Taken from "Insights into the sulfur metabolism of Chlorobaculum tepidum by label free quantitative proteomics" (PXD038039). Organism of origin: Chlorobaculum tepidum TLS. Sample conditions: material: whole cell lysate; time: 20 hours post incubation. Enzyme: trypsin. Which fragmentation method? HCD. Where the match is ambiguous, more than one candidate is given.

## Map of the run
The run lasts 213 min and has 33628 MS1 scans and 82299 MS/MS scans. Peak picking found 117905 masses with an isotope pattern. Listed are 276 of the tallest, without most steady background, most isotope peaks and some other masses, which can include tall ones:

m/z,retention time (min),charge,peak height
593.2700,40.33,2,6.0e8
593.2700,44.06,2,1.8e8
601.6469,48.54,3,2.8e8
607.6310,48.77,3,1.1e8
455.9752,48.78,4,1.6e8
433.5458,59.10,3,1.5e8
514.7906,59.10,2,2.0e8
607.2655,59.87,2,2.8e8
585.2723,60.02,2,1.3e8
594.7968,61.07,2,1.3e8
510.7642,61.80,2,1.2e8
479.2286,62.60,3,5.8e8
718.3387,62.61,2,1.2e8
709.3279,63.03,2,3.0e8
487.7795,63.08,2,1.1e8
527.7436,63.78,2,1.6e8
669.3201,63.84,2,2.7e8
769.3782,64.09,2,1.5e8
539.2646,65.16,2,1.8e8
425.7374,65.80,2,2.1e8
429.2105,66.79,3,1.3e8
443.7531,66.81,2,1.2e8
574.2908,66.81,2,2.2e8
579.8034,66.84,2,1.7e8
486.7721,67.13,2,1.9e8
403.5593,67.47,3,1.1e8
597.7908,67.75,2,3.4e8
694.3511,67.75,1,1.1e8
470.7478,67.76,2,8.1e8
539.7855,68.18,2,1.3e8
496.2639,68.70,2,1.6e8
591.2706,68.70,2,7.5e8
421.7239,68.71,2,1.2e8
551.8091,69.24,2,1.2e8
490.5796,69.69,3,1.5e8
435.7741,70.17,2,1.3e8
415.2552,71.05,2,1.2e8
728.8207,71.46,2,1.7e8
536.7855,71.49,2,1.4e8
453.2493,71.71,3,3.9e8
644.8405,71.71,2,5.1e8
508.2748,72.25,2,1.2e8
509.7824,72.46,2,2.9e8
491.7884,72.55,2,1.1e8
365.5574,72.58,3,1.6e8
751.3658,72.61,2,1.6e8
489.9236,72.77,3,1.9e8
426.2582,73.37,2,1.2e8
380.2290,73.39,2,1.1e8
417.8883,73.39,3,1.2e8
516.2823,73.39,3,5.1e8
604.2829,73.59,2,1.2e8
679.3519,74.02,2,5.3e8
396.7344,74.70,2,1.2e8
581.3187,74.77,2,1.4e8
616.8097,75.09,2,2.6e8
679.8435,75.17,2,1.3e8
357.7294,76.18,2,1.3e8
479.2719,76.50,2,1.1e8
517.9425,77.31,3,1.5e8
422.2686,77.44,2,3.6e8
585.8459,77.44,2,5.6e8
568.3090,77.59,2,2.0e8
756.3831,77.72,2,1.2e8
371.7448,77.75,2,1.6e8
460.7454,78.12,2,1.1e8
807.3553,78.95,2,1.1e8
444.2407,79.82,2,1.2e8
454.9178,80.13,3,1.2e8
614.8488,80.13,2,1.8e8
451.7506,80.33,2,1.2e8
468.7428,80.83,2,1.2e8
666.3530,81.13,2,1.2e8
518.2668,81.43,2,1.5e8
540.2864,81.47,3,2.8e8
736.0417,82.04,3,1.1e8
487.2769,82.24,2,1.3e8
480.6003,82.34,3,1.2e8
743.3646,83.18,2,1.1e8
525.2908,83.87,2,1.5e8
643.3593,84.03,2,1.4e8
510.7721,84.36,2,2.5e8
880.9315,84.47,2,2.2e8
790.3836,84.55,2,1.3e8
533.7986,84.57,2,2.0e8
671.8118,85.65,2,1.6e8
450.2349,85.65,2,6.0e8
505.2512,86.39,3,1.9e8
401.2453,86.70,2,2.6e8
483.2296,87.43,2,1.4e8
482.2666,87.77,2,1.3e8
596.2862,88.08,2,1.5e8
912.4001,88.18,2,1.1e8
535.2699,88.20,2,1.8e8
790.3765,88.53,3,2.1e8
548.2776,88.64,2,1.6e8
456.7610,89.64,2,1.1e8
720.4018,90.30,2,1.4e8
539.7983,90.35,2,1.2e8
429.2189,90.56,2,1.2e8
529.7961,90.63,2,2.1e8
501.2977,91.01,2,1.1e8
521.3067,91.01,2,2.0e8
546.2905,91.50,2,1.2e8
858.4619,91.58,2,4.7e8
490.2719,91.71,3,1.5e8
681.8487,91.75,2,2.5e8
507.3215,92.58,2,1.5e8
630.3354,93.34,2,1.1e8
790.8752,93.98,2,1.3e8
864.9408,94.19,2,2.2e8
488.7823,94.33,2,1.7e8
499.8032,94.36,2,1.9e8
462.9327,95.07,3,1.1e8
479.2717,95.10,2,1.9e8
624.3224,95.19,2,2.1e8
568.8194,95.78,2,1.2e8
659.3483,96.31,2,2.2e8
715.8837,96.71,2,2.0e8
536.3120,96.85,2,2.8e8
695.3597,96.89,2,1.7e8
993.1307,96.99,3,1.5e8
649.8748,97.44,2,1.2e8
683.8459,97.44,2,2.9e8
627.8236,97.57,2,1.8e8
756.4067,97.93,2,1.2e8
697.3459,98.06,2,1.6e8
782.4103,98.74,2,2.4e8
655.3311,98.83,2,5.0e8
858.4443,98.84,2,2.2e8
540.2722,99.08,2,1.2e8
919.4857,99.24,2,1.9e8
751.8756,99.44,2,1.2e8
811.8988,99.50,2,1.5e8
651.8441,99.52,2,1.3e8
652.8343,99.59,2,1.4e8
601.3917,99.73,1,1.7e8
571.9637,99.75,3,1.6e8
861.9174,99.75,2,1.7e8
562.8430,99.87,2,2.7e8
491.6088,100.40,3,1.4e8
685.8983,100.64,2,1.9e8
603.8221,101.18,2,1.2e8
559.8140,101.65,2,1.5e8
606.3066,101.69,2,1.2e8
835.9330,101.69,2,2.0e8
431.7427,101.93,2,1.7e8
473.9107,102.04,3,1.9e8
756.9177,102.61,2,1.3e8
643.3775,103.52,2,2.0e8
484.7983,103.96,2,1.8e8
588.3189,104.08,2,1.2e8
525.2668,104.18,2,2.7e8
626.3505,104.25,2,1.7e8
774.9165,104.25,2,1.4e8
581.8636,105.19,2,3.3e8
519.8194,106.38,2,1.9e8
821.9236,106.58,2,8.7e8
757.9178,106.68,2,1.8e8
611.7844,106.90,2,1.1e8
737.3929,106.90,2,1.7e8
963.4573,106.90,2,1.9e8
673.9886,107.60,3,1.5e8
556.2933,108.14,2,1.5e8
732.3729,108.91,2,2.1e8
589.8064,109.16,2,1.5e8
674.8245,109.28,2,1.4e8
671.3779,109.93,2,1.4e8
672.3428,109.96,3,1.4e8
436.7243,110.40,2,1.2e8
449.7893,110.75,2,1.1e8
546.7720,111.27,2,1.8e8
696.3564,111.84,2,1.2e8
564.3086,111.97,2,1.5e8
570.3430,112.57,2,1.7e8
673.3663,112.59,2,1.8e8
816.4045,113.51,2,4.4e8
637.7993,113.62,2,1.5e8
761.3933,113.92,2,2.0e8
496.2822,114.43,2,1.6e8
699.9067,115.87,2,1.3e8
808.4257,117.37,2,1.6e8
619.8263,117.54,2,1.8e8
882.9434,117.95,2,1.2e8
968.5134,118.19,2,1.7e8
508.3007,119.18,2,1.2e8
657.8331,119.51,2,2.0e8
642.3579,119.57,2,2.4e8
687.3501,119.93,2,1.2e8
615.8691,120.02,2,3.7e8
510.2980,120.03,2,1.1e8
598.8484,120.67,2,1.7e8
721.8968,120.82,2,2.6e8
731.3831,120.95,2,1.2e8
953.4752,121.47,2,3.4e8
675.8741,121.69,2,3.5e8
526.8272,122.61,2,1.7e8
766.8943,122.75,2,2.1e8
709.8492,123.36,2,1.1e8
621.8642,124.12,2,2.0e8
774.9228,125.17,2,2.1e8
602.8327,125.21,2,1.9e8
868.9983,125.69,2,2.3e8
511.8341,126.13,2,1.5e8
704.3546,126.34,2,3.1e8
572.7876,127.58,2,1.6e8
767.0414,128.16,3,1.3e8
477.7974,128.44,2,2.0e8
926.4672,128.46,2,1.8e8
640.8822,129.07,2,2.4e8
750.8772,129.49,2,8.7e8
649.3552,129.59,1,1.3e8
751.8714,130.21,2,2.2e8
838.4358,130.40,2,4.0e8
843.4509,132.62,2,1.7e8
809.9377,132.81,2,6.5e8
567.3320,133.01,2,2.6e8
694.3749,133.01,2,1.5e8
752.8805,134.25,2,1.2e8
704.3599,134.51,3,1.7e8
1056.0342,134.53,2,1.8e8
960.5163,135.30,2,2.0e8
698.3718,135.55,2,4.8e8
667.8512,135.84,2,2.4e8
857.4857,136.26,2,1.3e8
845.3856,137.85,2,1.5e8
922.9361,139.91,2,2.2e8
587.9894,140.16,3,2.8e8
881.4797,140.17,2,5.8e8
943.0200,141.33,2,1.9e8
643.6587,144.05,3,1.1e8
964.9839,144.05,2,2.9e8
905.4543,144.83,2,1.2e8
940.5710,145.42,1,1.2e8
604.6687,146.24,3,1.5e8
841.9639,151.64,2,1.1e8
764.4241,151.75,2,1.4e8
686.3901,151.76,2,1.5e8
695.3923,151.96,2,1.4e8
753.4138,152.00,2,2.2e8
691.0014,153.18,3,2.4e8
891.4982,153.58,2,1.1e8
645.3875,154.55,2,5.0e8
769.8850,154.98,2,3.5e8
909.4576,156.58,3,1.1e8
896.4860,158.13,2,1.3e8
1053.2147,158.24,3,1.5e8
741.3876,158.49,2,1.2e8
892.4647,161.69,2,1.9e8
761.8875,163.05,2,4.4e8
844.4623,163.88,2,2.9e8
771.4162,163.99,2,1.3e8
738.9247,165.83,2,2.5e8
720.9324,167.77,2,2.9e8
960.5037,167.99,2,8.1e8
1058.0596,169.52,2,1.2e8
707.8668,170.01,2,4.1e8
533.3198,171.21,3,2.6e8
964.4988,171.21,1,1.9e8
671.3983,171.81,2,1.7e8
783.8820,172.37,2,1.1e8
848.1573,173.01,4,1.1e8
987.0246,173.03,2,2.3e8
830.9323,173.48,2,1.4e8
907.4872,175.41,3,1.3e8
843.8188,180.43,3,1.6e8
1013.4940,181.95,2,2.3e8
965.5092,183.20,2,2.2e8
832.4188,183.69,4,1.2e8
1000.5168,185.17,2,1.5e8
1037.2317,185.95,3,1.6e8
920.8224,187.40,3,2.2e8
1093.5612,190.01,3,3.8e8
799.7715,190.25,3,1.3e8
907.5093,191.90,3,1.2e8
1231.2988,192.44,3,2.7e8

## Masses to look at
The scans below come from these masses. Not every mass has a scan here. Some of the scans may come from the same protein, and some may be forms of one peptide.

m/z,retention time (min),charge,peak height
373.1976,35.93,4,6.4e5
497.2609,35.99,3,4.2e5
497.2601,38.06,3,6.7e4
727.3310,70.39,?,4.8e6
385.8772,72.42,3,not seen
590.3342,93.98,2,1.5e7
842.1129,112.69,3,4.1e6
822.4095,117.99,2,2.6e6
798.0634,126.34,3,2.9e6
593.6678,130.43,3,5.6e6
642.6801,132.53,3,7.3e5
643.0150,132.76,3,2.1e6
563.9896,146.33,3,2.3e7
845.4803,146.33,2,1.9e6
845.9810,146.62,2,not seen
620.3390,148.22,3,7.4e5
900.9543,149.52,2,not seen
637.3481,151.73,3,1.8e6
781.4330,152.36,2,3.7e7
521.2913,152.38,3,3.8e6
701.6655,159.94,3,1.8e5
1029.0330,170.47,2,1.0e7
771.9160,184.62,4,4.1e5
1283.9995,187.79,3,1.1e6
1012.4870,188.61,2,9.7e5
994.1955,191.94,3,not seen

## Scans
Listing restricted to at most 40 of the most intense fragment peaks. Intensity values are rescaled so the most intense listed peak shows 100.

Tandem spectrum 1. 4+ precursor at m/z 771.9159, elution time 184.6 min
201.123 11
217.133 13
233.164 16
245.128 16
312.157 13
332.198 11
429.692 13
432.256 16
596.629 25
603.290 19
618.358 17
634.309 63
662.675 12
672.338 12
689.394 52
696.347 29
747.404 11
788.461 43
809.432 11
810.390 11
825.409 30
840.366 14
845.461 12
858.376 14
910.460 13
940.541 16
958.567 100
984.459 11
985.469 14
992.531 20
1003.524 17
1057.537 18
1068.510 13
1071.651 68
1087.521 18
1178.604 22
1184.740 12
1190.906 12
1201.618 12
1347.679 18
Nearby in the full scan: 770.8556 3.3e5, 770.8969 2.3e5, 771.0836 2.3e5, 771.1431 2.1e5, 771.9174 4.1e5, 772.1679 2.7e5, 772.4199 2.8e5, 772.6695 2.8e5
Peptide call: M[+15.9949]NHTSGITPLHPSIFHNILGLVALQTTR [90%]
Peak assignments:
958.567 → y9+
1071.651 → y10+
634.309 → b17+++
689.394 → y6+
788.461 → y7+
825.409 → b15++
696.347 → internal-PSIFHN
603.290 → b11++
618.358 → y5+
940.541 → y17++
858.376 → b8+
840.366 → b8-H2O+
1068.510 → b10+
429.692 → b8++
1184.740 → y11+
201.123 → internal-SI

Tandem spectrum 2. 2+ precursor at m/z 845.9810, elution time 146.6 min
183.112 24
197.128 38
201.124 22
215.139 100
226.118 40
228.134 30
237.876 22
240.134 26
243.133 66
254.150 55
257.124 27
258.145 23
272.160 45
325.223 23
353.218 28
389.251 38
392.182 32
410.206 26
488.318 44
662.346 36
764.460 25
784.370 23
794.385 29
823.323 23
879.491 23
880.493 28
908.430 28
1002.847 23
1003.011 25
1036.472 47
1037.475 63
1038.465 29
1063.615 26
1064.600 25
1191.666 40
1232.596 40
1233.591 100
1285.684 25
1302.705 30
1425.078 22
Peptide call: IGTVQQAIDYIVNKK selected as M+1 [99%]
Peak assignments:
254.150 → b3-H2O+
272.160 → b3+
488.318 → y4+
1191.666 → y10+
389.251 → y3+
392.182 → internal-IDY
1302.705 → y11-NH3+
353.218 → b4-H2O+
880.493 → y7+ M+1
240.134 → internal-GTV-H2O
1063.615 → y9+
764.460 → y6+
258.145 → internal-GTV
879.491 → y7+

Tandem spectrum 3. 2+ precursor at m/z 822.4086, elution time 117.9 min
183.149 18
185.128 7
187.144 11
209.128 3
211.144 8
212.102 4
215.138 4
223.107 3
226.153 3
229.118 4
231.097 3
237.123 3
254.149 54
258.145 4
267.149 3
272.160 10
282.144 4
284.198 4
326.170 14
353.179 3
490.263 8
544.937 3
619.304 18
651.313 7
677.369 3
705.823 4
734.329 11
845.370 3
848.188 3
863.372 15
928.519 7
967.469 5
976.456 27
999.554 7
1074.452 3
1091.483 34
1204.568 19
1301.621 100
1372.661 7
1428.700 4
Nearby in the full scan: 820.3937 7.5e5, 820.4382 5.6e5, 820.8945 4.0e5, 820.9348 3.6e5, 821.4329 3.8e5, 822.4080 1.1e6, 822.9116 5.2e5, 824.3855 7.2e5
Peptide call: GTLAPLDLEDESVER [99%]
Peak assignments:
1301.621 → y11+
254.149 → b3-H2O+
1091.483 → y9+
976.456 → y8+
1204.568 → y10+
619.304 → y5+
183.149 → internal-PL-CO
863.372 → y7+
326.170 → internal-PLD
734.329 → y6+
187.144 → internal-TL-CO
272.160 → b3+
211.144 → internal-PL
490.263 → y4+
1372.661 → y12+
651.313 → y11++
185.128 → internal-LA
229.118 → internal-LD
215.138 → internal-TL
1074.452 → y9-NH3+
845.370 → y7-H2O+

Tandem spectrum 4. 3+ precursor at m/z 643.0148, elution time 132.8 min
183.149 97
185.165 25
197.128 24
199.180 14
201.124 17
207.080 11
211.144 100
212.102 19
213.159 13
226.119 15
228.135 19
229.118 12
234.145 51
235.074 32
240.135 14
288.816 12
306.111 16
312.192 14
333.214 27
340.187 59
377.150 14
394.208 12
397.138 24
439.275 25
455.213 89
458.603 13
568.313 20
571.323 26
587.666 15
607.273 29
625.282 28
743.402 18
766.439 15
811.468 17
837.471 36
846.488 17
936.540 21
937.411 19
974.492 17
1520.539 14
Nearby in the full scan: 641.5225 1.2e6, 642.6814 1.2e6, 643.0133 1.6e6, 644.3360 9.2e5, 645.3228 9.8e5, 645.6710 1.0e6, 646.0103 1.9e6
Peptide call: M[+15.9949]SAAEIKDKVYDIIVSK selected as M+1 [90%]
Peak assignments:
234.145 → y2+
837.471 → y7+
235.074 → b2+
333.214 → y3+
936.540 → y8+
846.488 → y15++
306.111 → b3+
766.439 → y13-H2O++
377.150 → b4+
207.080 → a2+

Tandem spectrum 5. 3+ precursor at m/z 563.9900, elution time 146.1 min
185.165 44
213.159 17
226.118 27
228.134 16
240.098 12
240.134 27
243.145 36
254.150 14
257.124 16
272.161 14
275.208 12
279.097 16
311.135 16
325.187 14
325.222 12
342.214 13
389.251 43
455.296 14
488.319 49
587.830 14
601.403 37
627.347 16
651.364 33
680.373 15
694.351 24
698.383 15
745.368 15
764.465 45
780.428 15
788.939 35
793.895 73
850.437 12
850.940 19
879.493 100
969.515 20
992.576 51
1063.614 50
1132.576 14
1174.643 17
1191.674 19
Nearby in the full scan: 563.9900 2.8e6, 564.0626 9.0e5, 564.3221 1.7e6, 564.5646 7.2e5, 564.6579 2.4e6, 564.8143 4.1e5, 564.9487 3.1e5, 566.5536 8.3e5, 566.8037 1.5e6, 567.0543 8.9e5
Peptide call: IGTVQQAIDYIVNKK [99%]
Peak assignments:
879.493 → y7+
992.576 → y8+
1063.614 → y9+
488.319 → y4+
764.465 → y6+
185.165 → internal-IV-CO
389.251 → y3+
601.403 → y5+
243.145 → internal-NK
788.939 → y14++
651.364 → y11-H2O++
1191.674 → y10+
213.159 → internal-IV
1174.643 → y10-NH3+
257.124 → internal-QQ
279.097 → internal-DY
228.134 → internal-VQ
627.347 → b6+
698.383 → b7+
680.373 → b7-H2O+
780.428 → y14-NH3++
272.161 → b3+
455.296 → internal-IVNK
254.150 → b3-H2O+
587.830 → y10-NH3++
342.214 → internal-VNK
275.208 → y2+

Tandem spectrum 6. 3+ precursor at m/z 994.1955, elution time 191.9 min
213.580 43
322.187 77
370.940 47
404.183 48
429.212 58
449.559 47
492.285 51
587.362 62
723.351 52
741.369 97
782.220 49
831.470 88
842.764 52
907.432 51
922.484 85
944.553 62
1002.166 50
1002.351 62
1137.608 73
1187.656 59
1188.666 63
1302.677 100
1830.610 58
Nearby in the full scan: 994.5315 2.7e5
Peptide call: AIHFGGGTPSLVPPSFIDGWLSQISGIAR [90%]
Peak assignments:
1302.677 → y12+
741.369 → b8+
831.470 → y8+
922.484 → y17++
322.187 → b3+
1137.608 → b12+
1188.666 → y11+ M+1
944.553 → y9+
1187.656 → y11+
429.212 → internal-PPSF
723.351 → b8-H2O+

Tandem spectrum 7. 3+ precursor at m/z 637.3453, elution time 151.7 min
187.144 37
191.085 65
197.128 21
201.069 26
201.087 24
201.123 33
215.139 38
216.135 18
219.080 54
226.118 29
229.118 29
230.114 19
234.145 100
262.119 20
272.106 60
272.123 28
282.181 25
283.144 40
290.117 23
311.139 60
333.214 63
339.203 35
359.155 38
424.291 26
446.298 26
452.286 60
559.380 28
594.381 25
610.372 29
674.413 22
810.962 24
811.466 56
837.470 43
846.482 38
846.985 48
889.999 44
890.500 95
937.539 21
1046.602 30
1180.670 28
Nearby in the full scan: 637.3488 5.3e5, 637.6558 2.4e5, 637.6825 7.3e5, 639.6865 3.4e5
Peptide call: MSAAEIKDKVYDIIVSK [99%]
Peak assignments:
234.145 → y2+
191.085 → a2+
333.214 → y3+
272.106 → b3-H2O+
219.080 → b2+
846.985 → y15++ M+1
889.999 → y16++
837.470 → y7+
359.155 → internal-SAAE
215.139 → y4-NH3++
846.482 → y15++
201.123 → internal-DI-CO
229.118 → internal-DI
272.123 → internal-AAE
559.380 → y5+
201.069 → b2-H2O+
446.298 → y4+
810.962 → y14++
201.087 → internal-AE
290.117 → b3+
674.413 → y6+
262.119 → a3+
230.114 → internal-SAA
216.135 → y2-H2O+

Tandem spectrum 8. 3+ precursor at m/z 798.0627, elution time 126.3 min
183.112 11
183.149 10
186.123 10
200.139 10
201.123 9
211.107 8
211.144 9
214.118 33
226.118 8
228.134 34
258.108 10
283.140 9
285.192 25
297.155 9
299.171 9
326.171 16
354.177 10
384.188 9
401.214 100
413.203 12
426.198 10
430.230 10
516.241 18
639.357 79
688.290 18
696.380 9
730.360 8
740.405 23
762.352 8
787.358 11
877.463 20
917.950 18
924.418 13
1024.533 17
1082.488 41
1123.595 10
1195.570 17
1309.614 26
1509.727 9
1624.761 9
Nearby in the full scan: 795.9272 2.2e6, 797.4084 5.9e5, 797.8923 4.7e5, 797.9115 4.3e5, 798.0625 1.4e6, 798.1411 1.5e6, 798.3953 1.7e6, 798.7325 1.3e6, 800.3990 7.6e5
Peptide call: VGGVSASPLDSLNLGTHVGDDPER [99%]
Peak assignments:
401.214 → y3+
1082.488 → y10+
214.118 → b3+
1309.614 → y12+
516.241 → y4+
688.290 → y6+
917.950 → y17++
1195.570 → y11+
326.171 → internal-PLD
924.418 → y8+
413.203 → internal-SPLD
183.112 → internal-SL-H2O
787.358 → y7+
186.123 → a3+
183.149 → internal-PL-CO
1624.761 → y15+
1509.727 → y14+
384.188 → y3-NH3+
211.144 → internal-PL
201.123 → internal-SL
Looks chimeric with: INAEDPEHM[+15.9949]FRPSPGEIQVFHTPGGPGVR, charge 4, m/z 797.64; its peaks: b2+ 228.134, b3+ 299.171, y7+ 639.357, y8+ 740.405, y9+ 877.463, y10+ 1024.533, y11+ 1123.595

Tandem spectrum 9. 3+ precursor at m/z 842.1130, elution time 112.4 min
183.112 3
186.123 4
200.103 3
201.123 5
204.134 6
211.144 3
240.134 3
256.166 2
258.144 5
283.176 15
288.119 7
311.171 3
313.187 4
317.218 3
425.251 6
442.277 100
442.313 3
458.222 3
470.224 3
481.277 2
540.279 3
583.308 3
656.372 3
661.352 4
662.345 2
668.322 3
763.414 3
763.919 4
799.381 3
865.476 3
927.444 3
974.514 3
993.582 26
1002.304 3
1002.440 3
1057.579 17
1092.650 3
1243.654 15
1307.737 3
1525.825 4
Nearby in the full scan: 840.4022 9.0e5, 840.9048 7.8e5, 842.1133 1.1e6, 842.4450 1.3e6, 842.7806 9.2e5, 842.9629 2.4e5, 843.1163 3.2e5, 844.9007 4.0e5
Peptide call: VGVTADISAANPGKPTAAEITDQIGK [90%]
Peak assignments:
1243.654 → y12+
204.134 → y2+
1525.825 → y15+
186.123 → y2-H2O+
661.352 → y6+
763.919 → y15++ M+1
317.218 → y3+
763.414 → y15++
974.514 → y9+
256.166 → b3+

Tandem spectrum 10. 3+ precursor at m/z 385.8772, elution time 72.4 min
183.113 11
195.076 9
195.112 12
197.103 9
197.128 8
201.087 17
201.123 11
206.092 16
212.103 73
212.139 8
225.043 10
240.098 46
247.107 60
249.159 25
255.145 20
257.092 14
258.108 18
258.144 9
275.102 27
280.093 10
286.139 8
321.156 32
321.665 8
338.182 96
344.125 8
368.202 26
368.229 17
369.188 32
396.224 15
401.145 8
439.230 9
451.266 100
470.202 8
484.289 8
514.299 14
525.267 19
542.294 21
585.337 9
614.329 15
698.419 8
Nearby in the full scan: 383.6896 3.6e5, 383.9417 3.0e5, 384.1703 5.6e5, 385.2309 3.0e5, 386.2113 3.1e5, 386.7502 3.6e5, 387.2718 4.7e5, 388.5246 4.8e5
Peptide call: KLGNEYLYR [90%]
Peak assignments:
451.266 → y3+
338.182 → y2+
321.156 → y2-NH3+
542.294 → b5+
525.267 → b5-NH3+
396.224 → b4-NH3+
614.329 → y4+
514.299 → a5+

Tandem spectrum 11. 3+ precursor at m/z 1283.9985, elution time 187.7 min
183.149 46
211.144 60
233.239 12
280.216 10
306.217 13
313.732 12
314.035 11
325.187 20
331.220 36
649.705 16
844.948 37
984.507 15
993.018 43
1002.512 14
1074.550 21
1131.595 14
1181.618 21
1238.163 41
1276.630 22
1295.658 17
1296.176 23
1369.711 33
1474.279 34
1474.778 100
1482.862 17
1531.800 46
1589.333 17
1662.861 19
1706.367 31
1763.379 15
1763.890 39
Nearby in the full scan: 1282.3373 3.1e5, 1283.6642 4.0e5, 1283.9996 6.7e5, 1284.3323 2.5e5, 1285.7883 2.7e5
Peptide call: unknown

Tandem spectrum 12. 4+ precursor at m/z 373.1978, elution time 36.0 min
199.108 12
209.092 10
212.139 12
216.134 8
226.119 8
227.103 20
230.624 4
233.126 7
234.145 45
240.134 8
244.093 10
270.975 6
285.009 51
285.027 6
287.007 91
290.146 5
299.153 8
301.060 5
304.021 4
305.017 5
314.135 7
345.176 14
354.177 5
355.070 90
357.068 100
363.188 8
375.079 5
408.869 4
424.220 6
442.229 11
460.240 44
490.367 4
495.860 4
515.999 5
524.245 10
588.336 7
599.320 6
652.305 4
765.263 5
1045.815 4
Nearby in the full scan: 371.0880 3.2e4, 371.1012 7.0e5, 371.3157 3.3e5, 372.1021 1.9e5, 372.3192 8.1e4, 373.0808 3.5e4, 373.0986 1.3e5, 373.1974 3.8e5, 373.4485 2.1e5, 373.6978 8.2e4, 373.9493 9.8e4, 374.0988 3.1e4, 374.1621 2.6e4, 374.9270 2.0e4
Peptide call: M[+15.9949]GVNKDQIKPESK [90%]
Peak assignments:
234.145 → y2+
460.240 → y4+
345.176 → y3-H2O+
442.229 → y4-H2O+
240.134 → b3-CH4SO+
363.188 → y3+
216.134 → y2-H2O+
588.336 → y5+
314.135 → internal-PES
354.177 → b4-CH4SO+
230.624 → y4++

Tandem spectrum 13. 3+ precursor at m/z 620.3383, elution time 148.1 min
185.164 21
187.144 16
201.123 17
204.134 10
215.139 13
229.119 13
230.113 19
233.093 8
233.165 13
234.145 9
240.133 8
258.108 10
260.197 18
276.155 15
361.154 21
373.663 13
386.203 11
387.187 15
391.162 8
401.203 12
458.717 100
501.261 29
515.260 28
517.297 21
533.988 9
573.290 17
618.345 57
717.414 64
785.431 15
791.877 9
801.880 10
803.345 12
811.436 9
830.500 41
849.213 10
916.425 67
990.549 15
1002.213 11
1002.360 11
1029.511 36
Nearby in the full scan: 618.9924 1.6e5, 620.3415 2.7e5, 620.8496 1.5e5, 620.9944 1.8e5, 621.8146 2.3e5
Peptide call: LGHQHLDDILVTLQEK [99%]
Peak assignments:
458.717 → b8++
916.425 → b8+
717.414 → y6+
618.345 → y5+
830.500 → y7+
1029.511 → b9+
515.260 → b9++
517.297 → y4+
230.113 → internal-QE-CO
201.123 → internal-VT
573.290 → b5+
187.144 → internal-TL-CO
276.155 → y2+
387.187 → y3-NH3+
215.139 → internal-TL
229.119 → internal-LD
401.203 → b7++
386.203 → y3-H2O+
258.108 → internal-QE

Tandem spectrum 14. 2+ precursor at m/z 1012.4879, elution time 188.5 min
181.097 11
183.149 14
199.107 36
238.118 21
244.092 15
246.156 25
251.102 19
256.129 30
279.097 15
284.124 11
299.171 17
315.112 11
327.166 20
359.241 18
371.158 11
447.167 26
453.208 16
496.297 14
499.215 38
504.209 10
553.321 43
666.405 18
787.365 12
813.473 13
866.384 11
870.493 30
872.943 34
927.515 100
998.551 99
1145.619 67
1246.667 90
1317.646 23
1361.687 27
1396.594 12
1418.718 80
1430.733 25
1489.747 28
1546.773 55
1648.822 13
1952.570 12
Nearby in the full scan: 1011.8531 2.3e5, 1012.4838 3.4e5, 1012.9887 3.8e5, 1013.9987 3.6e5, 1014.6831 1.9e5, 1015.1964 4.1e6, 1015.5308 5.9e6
Peptide call: unidentified

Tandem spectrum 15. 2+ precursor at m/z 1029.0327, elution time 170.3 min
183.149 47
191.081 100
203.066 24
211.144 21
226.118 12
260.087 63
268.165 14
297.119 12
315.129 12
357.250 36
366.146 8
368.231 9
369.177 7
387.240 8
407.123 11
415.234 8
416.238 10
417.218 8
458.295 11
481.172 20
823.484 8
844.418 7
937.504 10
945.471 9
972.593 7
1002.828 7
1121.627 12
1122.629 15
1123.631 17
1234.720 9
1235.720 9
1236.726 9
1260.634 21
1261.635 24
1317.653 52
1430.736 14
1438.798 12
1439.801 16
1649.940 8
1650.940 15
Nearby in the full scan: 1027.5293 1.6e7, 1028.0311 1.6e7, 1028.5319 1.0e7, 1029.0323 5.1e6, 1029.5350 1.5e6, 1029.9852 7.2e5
Peptide call: no confident match

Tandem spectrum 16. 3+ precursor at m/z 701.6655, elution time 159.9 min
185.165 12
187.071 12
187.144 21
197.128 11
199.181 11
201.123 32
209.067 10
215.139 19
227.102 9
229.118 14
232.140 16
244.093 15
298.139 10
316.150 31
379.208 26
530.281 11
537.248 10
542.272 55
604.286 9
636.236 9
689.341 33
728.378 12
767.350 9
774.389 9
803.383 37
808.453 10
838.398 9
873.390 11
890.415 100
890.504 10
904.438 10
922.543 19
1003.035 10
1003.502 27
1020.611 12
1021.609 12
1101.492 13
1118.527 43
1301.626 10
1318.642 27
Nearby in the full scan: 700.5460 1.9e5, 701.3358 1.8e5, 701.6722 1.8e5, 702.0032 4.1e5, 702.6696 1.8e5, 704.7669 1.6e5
Peptide call: no confident match

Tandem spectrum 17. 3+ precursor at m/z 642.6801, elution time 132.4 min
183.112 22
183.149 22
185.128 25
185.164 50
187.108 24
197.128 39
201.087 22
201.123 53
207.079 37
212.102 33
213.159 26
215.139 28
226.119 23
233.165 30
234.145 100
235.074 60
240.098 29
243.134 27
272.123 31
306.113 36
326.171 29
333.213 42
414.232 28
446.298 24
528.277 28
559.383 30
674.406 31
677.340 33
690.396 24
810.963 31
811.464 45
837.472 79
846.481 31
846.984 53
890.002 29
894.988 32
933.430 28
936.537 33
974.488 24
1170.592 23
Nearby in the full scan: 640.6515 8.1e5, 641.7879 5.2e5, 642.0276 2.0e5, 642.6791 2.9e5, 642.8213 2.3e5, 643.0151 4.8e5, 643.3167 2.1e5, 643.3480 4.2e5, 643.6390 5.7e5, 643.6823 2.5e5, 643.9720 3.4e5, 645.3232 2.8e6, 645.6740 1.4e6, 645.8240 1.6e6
Compared with scan 7, the neutral mass is about 16.00 Da heavier. The peaks in common include that scan's y3+, y4+, y5+, y6+, y7+, y14++, y15++ and y16++. Shifted by that mass: that scan's b3+ to 306.113.
Peptide call: M[+15.9949]SAAEIKDKVYDIIVSK [99%]
Peak assignments:
234.145 → y2+
837.472 → y7+
235.074 → b2+
846.984 → y15++ M+1
185.164 → internal-IV-CO
811.464 → y14++ M+1
333.213 → y3+
207.079 → a2+
306.113 → b3+
936.537 → y8+
674.406 → y6+
846.481 → y15++
272.123 → internal-AAE
810.963 → y14++
559.383 → y5+
890.002 → y16++
215.139 → y4-NH3++
243.134 → internal-EI
213.159 → internal-IV
446.298 → y4+
187.108 → internal-VS
201.087 → internal-AE

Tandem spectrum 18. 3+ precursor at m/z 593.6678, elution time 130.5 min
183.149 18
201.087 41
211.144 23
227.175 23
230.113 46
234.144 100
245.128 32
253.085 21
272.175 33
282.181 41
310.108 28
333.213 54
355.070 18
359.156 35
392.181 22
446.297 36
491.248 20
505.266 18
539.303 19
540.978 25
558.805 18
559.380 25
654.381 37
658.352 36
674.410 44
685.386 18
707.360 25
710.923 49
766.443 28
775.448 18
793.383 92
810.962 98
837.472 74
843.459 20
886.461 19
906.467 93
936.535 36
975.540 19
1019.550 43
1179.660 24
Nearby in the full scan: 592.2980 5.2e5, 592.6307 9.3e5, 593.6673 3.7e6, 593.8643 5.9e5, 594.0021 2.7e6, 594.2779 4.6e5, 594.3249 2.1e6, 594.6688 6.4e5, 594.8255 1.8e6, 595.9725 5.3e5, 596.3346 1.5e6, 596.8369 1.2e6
Relative to scan 7, this peptide measures about 131.03 Da lighter. The peaks in common include that scan's y2+, y3+, y4+, y5+, y6+, y7+ and y14++.
Peptide call: SAAEIKDKVYDIIVSK [99%]
Peak assignments:
234.144 → y2+
810.962 → y14++
837.472 → y7+
333.213 → y3+
710.923 → y12++
230.113 → b3+
674.410 → y6+
201.087 → internal-AE
654.381 → y11++
446.297 → y4+
936.535 → y8+
658.352 → b12-H2O++
359.156 → b4+
766.443 → y13-H2O++
559.380 → y5+
540.978 → y14+++
1179.660 → y10+
227.175 → internal-II
392.181 → internal-YDI
491.248 → internal-VYDI
843.459 → b8+
775.448 → y13++
505.266 → internal-YDII
Looks chimeric with: APLIFQDLDR, charge 2, m/z 594.32; its peaks: b3+ 282.181, y6+ 793.383, y7+ 906.467, y8+ 1019.550

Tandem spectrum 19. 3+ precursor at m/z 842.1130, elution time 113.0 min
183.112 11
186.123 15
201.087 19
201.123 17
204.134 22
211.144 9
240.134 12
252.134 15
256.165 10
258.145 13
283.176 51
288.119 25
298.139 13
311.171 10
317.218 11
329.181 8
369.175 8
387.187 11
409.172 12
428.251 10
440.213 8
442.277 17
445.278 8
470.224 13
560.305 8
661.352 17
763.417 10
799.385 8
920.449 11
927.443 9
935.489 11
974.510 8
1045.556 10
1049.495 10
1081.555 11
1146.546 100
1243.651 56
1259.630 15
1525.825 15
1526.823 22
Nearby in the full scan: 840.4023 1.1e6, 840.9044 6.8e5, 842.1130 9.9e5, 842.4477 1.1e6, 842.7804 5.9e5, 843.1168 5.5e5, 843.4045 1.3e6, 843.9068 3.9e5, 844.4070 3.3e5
The same precursor as scan 9. Recurring here: that scan's b3+, y2+, y3+, y6+, y9+, y12+, y15+ and y15++.
Peptide call: VGVTADISAANPGKPTAAEITDQIGK [90%]
Peak assignments:
1243.651 → y12+
283.176 → internal-PGK
288.119 → internal-TAD
1526.823 → y15+ M+1
204.134 → y2+
661.352 → y6+
186.123 → y2-H2O+
1525.825 → y15+
470.224 → internal-PTAAE
258.145 → internal-GVT
240.134 → internal-GVT-H2O
317.218 → y3+
387.187 → internal-VTAD
256.165 → b3+
763.417 → y15++
428.251 → b5+
1045.556 → y10+
445.278 → y4+
329.181 → internal-GVTA
974.510 → y9+
560.305 → y5+

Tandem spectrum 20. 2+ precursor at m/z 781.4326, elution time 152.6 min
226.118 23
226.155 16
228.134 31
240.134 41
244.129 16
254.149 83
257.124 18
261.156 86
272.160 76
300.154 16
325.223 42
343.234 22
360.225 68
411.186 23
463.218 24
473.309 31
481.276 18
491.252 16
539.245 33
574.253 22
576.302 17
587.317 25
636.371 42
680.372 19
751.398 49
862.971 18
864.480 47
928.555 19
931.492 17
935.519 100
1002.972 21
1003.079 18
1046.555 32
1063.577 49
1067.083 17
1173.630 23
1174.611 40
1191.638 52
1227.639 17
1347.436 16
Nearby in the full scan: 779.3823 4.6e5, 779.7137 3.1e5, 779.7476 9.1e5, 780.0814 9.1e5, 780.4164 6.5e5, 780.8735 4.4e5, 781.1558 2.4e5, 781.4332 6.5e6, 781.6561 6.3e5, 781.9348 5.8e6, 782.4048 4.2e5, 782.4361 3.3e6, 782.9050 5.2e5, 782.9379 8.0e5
Relative to scan 5, the neutral mass is about 128.10 Da lighter. Shared peaks include that scan's b3+. Shifted by that mass: scan 5's y3+ to 261.156 (y2+ here), y4+ to 360.225 (y3+ here), y5+ to 473.309 (y4+ here), y6+ to 636.371 (y5+ here), y7+ to 751.398 (y6+ here).
Peptide call: IGTVQQAIDYIVNK [99%]
Peak assignments:
935.519 → y8+
261.156 → y2+
254.149 → b3-H2O+
272.160 → b3+
360.225 → y3+
1191.638 → y10+
751.398 → y6+
1063.577 → y9+
864.480 → y7+
636.371 → y5+
1174.611 → y10-NH3+
1046.555 → y9-NH3+
228.134 → internal-VQ
473.309 → y4+
587.317 → y10-H2O++
463.218 → internal-AIDY
1173.630 → y10-H2O+
680.372 → b7-H2O+
257.124 → internal-QQ
481.276 → b5-H2O+
244.129 → y2-NH3+
300.154 → internal-AID
491.252 → internal-DYIV

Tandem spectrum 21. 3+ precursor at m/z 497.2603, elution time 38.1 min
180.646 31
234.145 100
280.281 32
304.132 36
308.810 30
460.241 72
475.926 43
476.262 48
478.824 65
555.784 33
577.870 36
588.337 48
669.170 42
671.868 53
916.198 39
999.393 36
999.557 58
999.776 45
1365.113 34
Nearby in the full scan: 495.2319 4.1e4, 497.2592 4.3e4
The same neutral mass as scan 12, in a different charge state, but 2 min later. The peaks in common include that scan's y2+, y4+ and y5+.
Peptide call: M[+15.9949]GVNKDQIKPESK [90%]
Peak assignments:
234.145 → y2+
460.241 → y4+
671.868 → y12++
588.337 → y5+
476.262 → prec-CH4SO+++ M+1
475.926 → prec-CH4SO+++
304.132 → b3+
555.784 → b10-NH3++

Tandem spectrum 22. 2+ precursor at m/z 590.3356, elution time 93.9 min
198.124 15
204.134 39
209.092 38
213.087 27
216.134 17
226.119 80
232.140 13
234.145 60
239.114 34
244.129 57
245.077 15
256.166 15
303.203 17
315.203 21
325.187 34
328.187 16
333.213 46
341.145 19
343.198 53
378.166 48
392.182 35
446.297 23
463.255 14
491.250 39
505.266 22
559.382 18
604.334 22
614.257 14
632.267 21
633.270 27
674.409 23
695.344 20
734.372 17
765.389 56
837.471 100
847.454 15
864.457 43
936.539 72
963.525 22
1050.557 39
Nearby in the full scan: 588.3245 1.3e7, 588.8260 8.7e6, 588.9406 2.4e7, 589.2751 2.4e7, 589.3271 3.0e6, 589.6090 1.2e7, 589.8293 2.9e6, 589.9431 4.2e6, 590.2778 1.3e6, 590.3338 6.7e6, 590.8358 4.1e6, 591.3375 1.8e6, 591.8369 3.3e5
Compared with scan 18, the neutral mass is about 599.32 Da lighter. Recurring here: scan 18's y2+, y3+, y4+, y5+, y6+, y7+ and y8+. Moved by the same mass: scan 18's b8+ to 244.129 (b2+ here).
Peptide call: DKVYDIIVSK [99%]
Peak assignments:
837.471 → y7+
226.119 → b2-H2O+
936.539 → y8+
234.145 → y2+
244.129 → b2+
343.198 → b3+
378.166 → internal-VYD
333.213 → y3+
491.250 → internal-VYDI
392.182 → internal-YDI
325.187 → b3-H2O+
674.409 → y6+
446.297 → y4+
505.266 → internal-YDII
315.203 → a3+
559.382 → y5+
734.372 → b6+
216.134 → a2+
847.454 → b7+

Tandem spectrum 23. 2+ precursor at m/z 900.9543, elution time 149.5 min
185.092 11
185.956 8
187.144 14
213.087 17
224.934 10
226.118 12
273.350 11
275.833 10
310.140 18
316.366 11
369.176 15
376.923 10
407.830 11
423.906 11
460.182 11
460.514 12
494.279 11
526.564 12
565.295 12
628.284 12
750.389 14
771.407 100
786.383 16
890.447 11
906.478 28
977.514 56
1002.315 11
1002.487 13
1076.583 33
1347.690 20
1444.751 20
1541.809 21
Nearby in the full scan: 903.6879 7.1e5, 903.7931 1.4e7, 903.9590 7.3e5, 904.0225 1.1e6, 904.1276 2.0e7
Peptide call: MQPPDGVVAGVVNAFGSR [90%]
Peak assignments:
771.407 → y16++
977.514 → y10+
1076.583 → y11+
906.478 → y9+
1541.809 → y16+
1444.751 → y15+
1347.690 → y14+
310.140 → internal-PPD
213.087 → internal-PD
369.176 → internal-PDGV
750.389 → y7+
565.295 → internal-PPDGVV
226.118 → internal-QP
185.092 → internal-PD-CO

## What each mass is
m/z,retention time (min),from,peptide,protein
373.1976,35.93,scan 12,M[+15.9949]GVNKDQIKPESK,acpP
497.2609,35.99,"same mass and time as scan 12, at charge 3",M[+15.9949]GVNKDQIKPESK,acpP
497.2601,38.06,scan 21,M[+15.9949]GVNKDQIKPESK,acpP
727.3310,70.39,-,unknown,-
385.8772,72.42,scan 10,KLGNEYLYR,Iron-sulfur cluster-binding protein (Q8KAL0)
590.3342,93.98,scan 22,DKVYDIIVSK,acpP
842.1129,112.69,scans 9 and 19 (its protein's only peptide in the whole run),VGVTADISAANPGKPTAAEITDQIGK,amt-1 (rests on one peptide)
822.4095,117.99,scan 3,GTLAPLDLEDESVER,Iron-sulfur cluster-binding protein (Q8KAL0)
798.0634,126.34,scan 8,VGGVSASPLDSLNLGTHVGDDPER,Purine nucleoside phosphorylase (Q8KGE2)
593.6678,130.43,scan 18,SAAEIKDKVYDIIVSK,acpP
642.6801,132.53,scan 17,M[+15.9949]SAAEIKDKVYDIIVSK,acpP
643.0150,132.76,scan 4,M[+15.9949]SAAEIKDKVYDIIVSK selected as M+1,acpP
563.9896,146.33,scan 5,IGTVQQAIDYIVNKK,acpP
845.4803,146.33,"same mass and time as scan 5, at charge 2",IGTVQQAIDYIVNKK,acpP
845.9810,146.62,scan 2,IGTVQQAIDYIVNKK selected as M+1,acpP
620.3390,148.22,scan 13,LGHQHLDDILVTLQEK,Heme chaperone HemW (Q8KAY8)
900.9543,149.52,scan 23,MQPPDGVVAGVVNAFGSR,Uncharacterized protein (Q4W552)
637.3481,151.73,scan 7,MSAAEIKDKVYDIIVSK,acpP
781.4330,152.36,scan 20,IGTVQQAIDYIVNK,acpP
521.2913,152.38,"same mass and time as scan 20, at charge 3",IGTVQQAIDYIVNK,acpP
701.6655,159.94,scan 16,unknown,-
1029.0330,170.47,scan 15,unknown,-
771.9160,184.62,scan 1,M[+15.9949]NHTSGITPLHPSIFHNILGLVALQTTR,Purine nucleoside phosphorylase (Q8KGE2)
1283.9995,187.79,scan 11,unknown,-
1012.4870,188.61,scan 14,unknown,-
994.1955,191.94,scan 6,AIHFGGGTPSLVPPSFIDGWLSQISGIAR,Heme chaperone HemW (Q8KAY8)

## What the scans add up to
- Scans 1 and 8: 2 peptides of Purine nucleoside phosphorylase (CT0026, Q8KGE2). These scans cover residues 1-52 of its 256 residues.
- Scans 2, 4, 5, 7, 12, 17, 18, 20, 21 and 22: 6 peptides of Acyl carrier protein (acpP, Q8KAN9). These scans cover residues 1-30 and 65-79 of its 81 residues.
- Scans 3 and 10: 2 peptides of Iron-sulfur cluster-binding protein (CT2146, Q8KAL0). These scans cover residues 258-272 and 472-480 of its 662 residues.
- Scans 6 and 13: 2 peptides of Heme chaperone HemW (CT2010, Q8KAY8). These scans cover residues 54-82 and 330-345 of its 375 residues.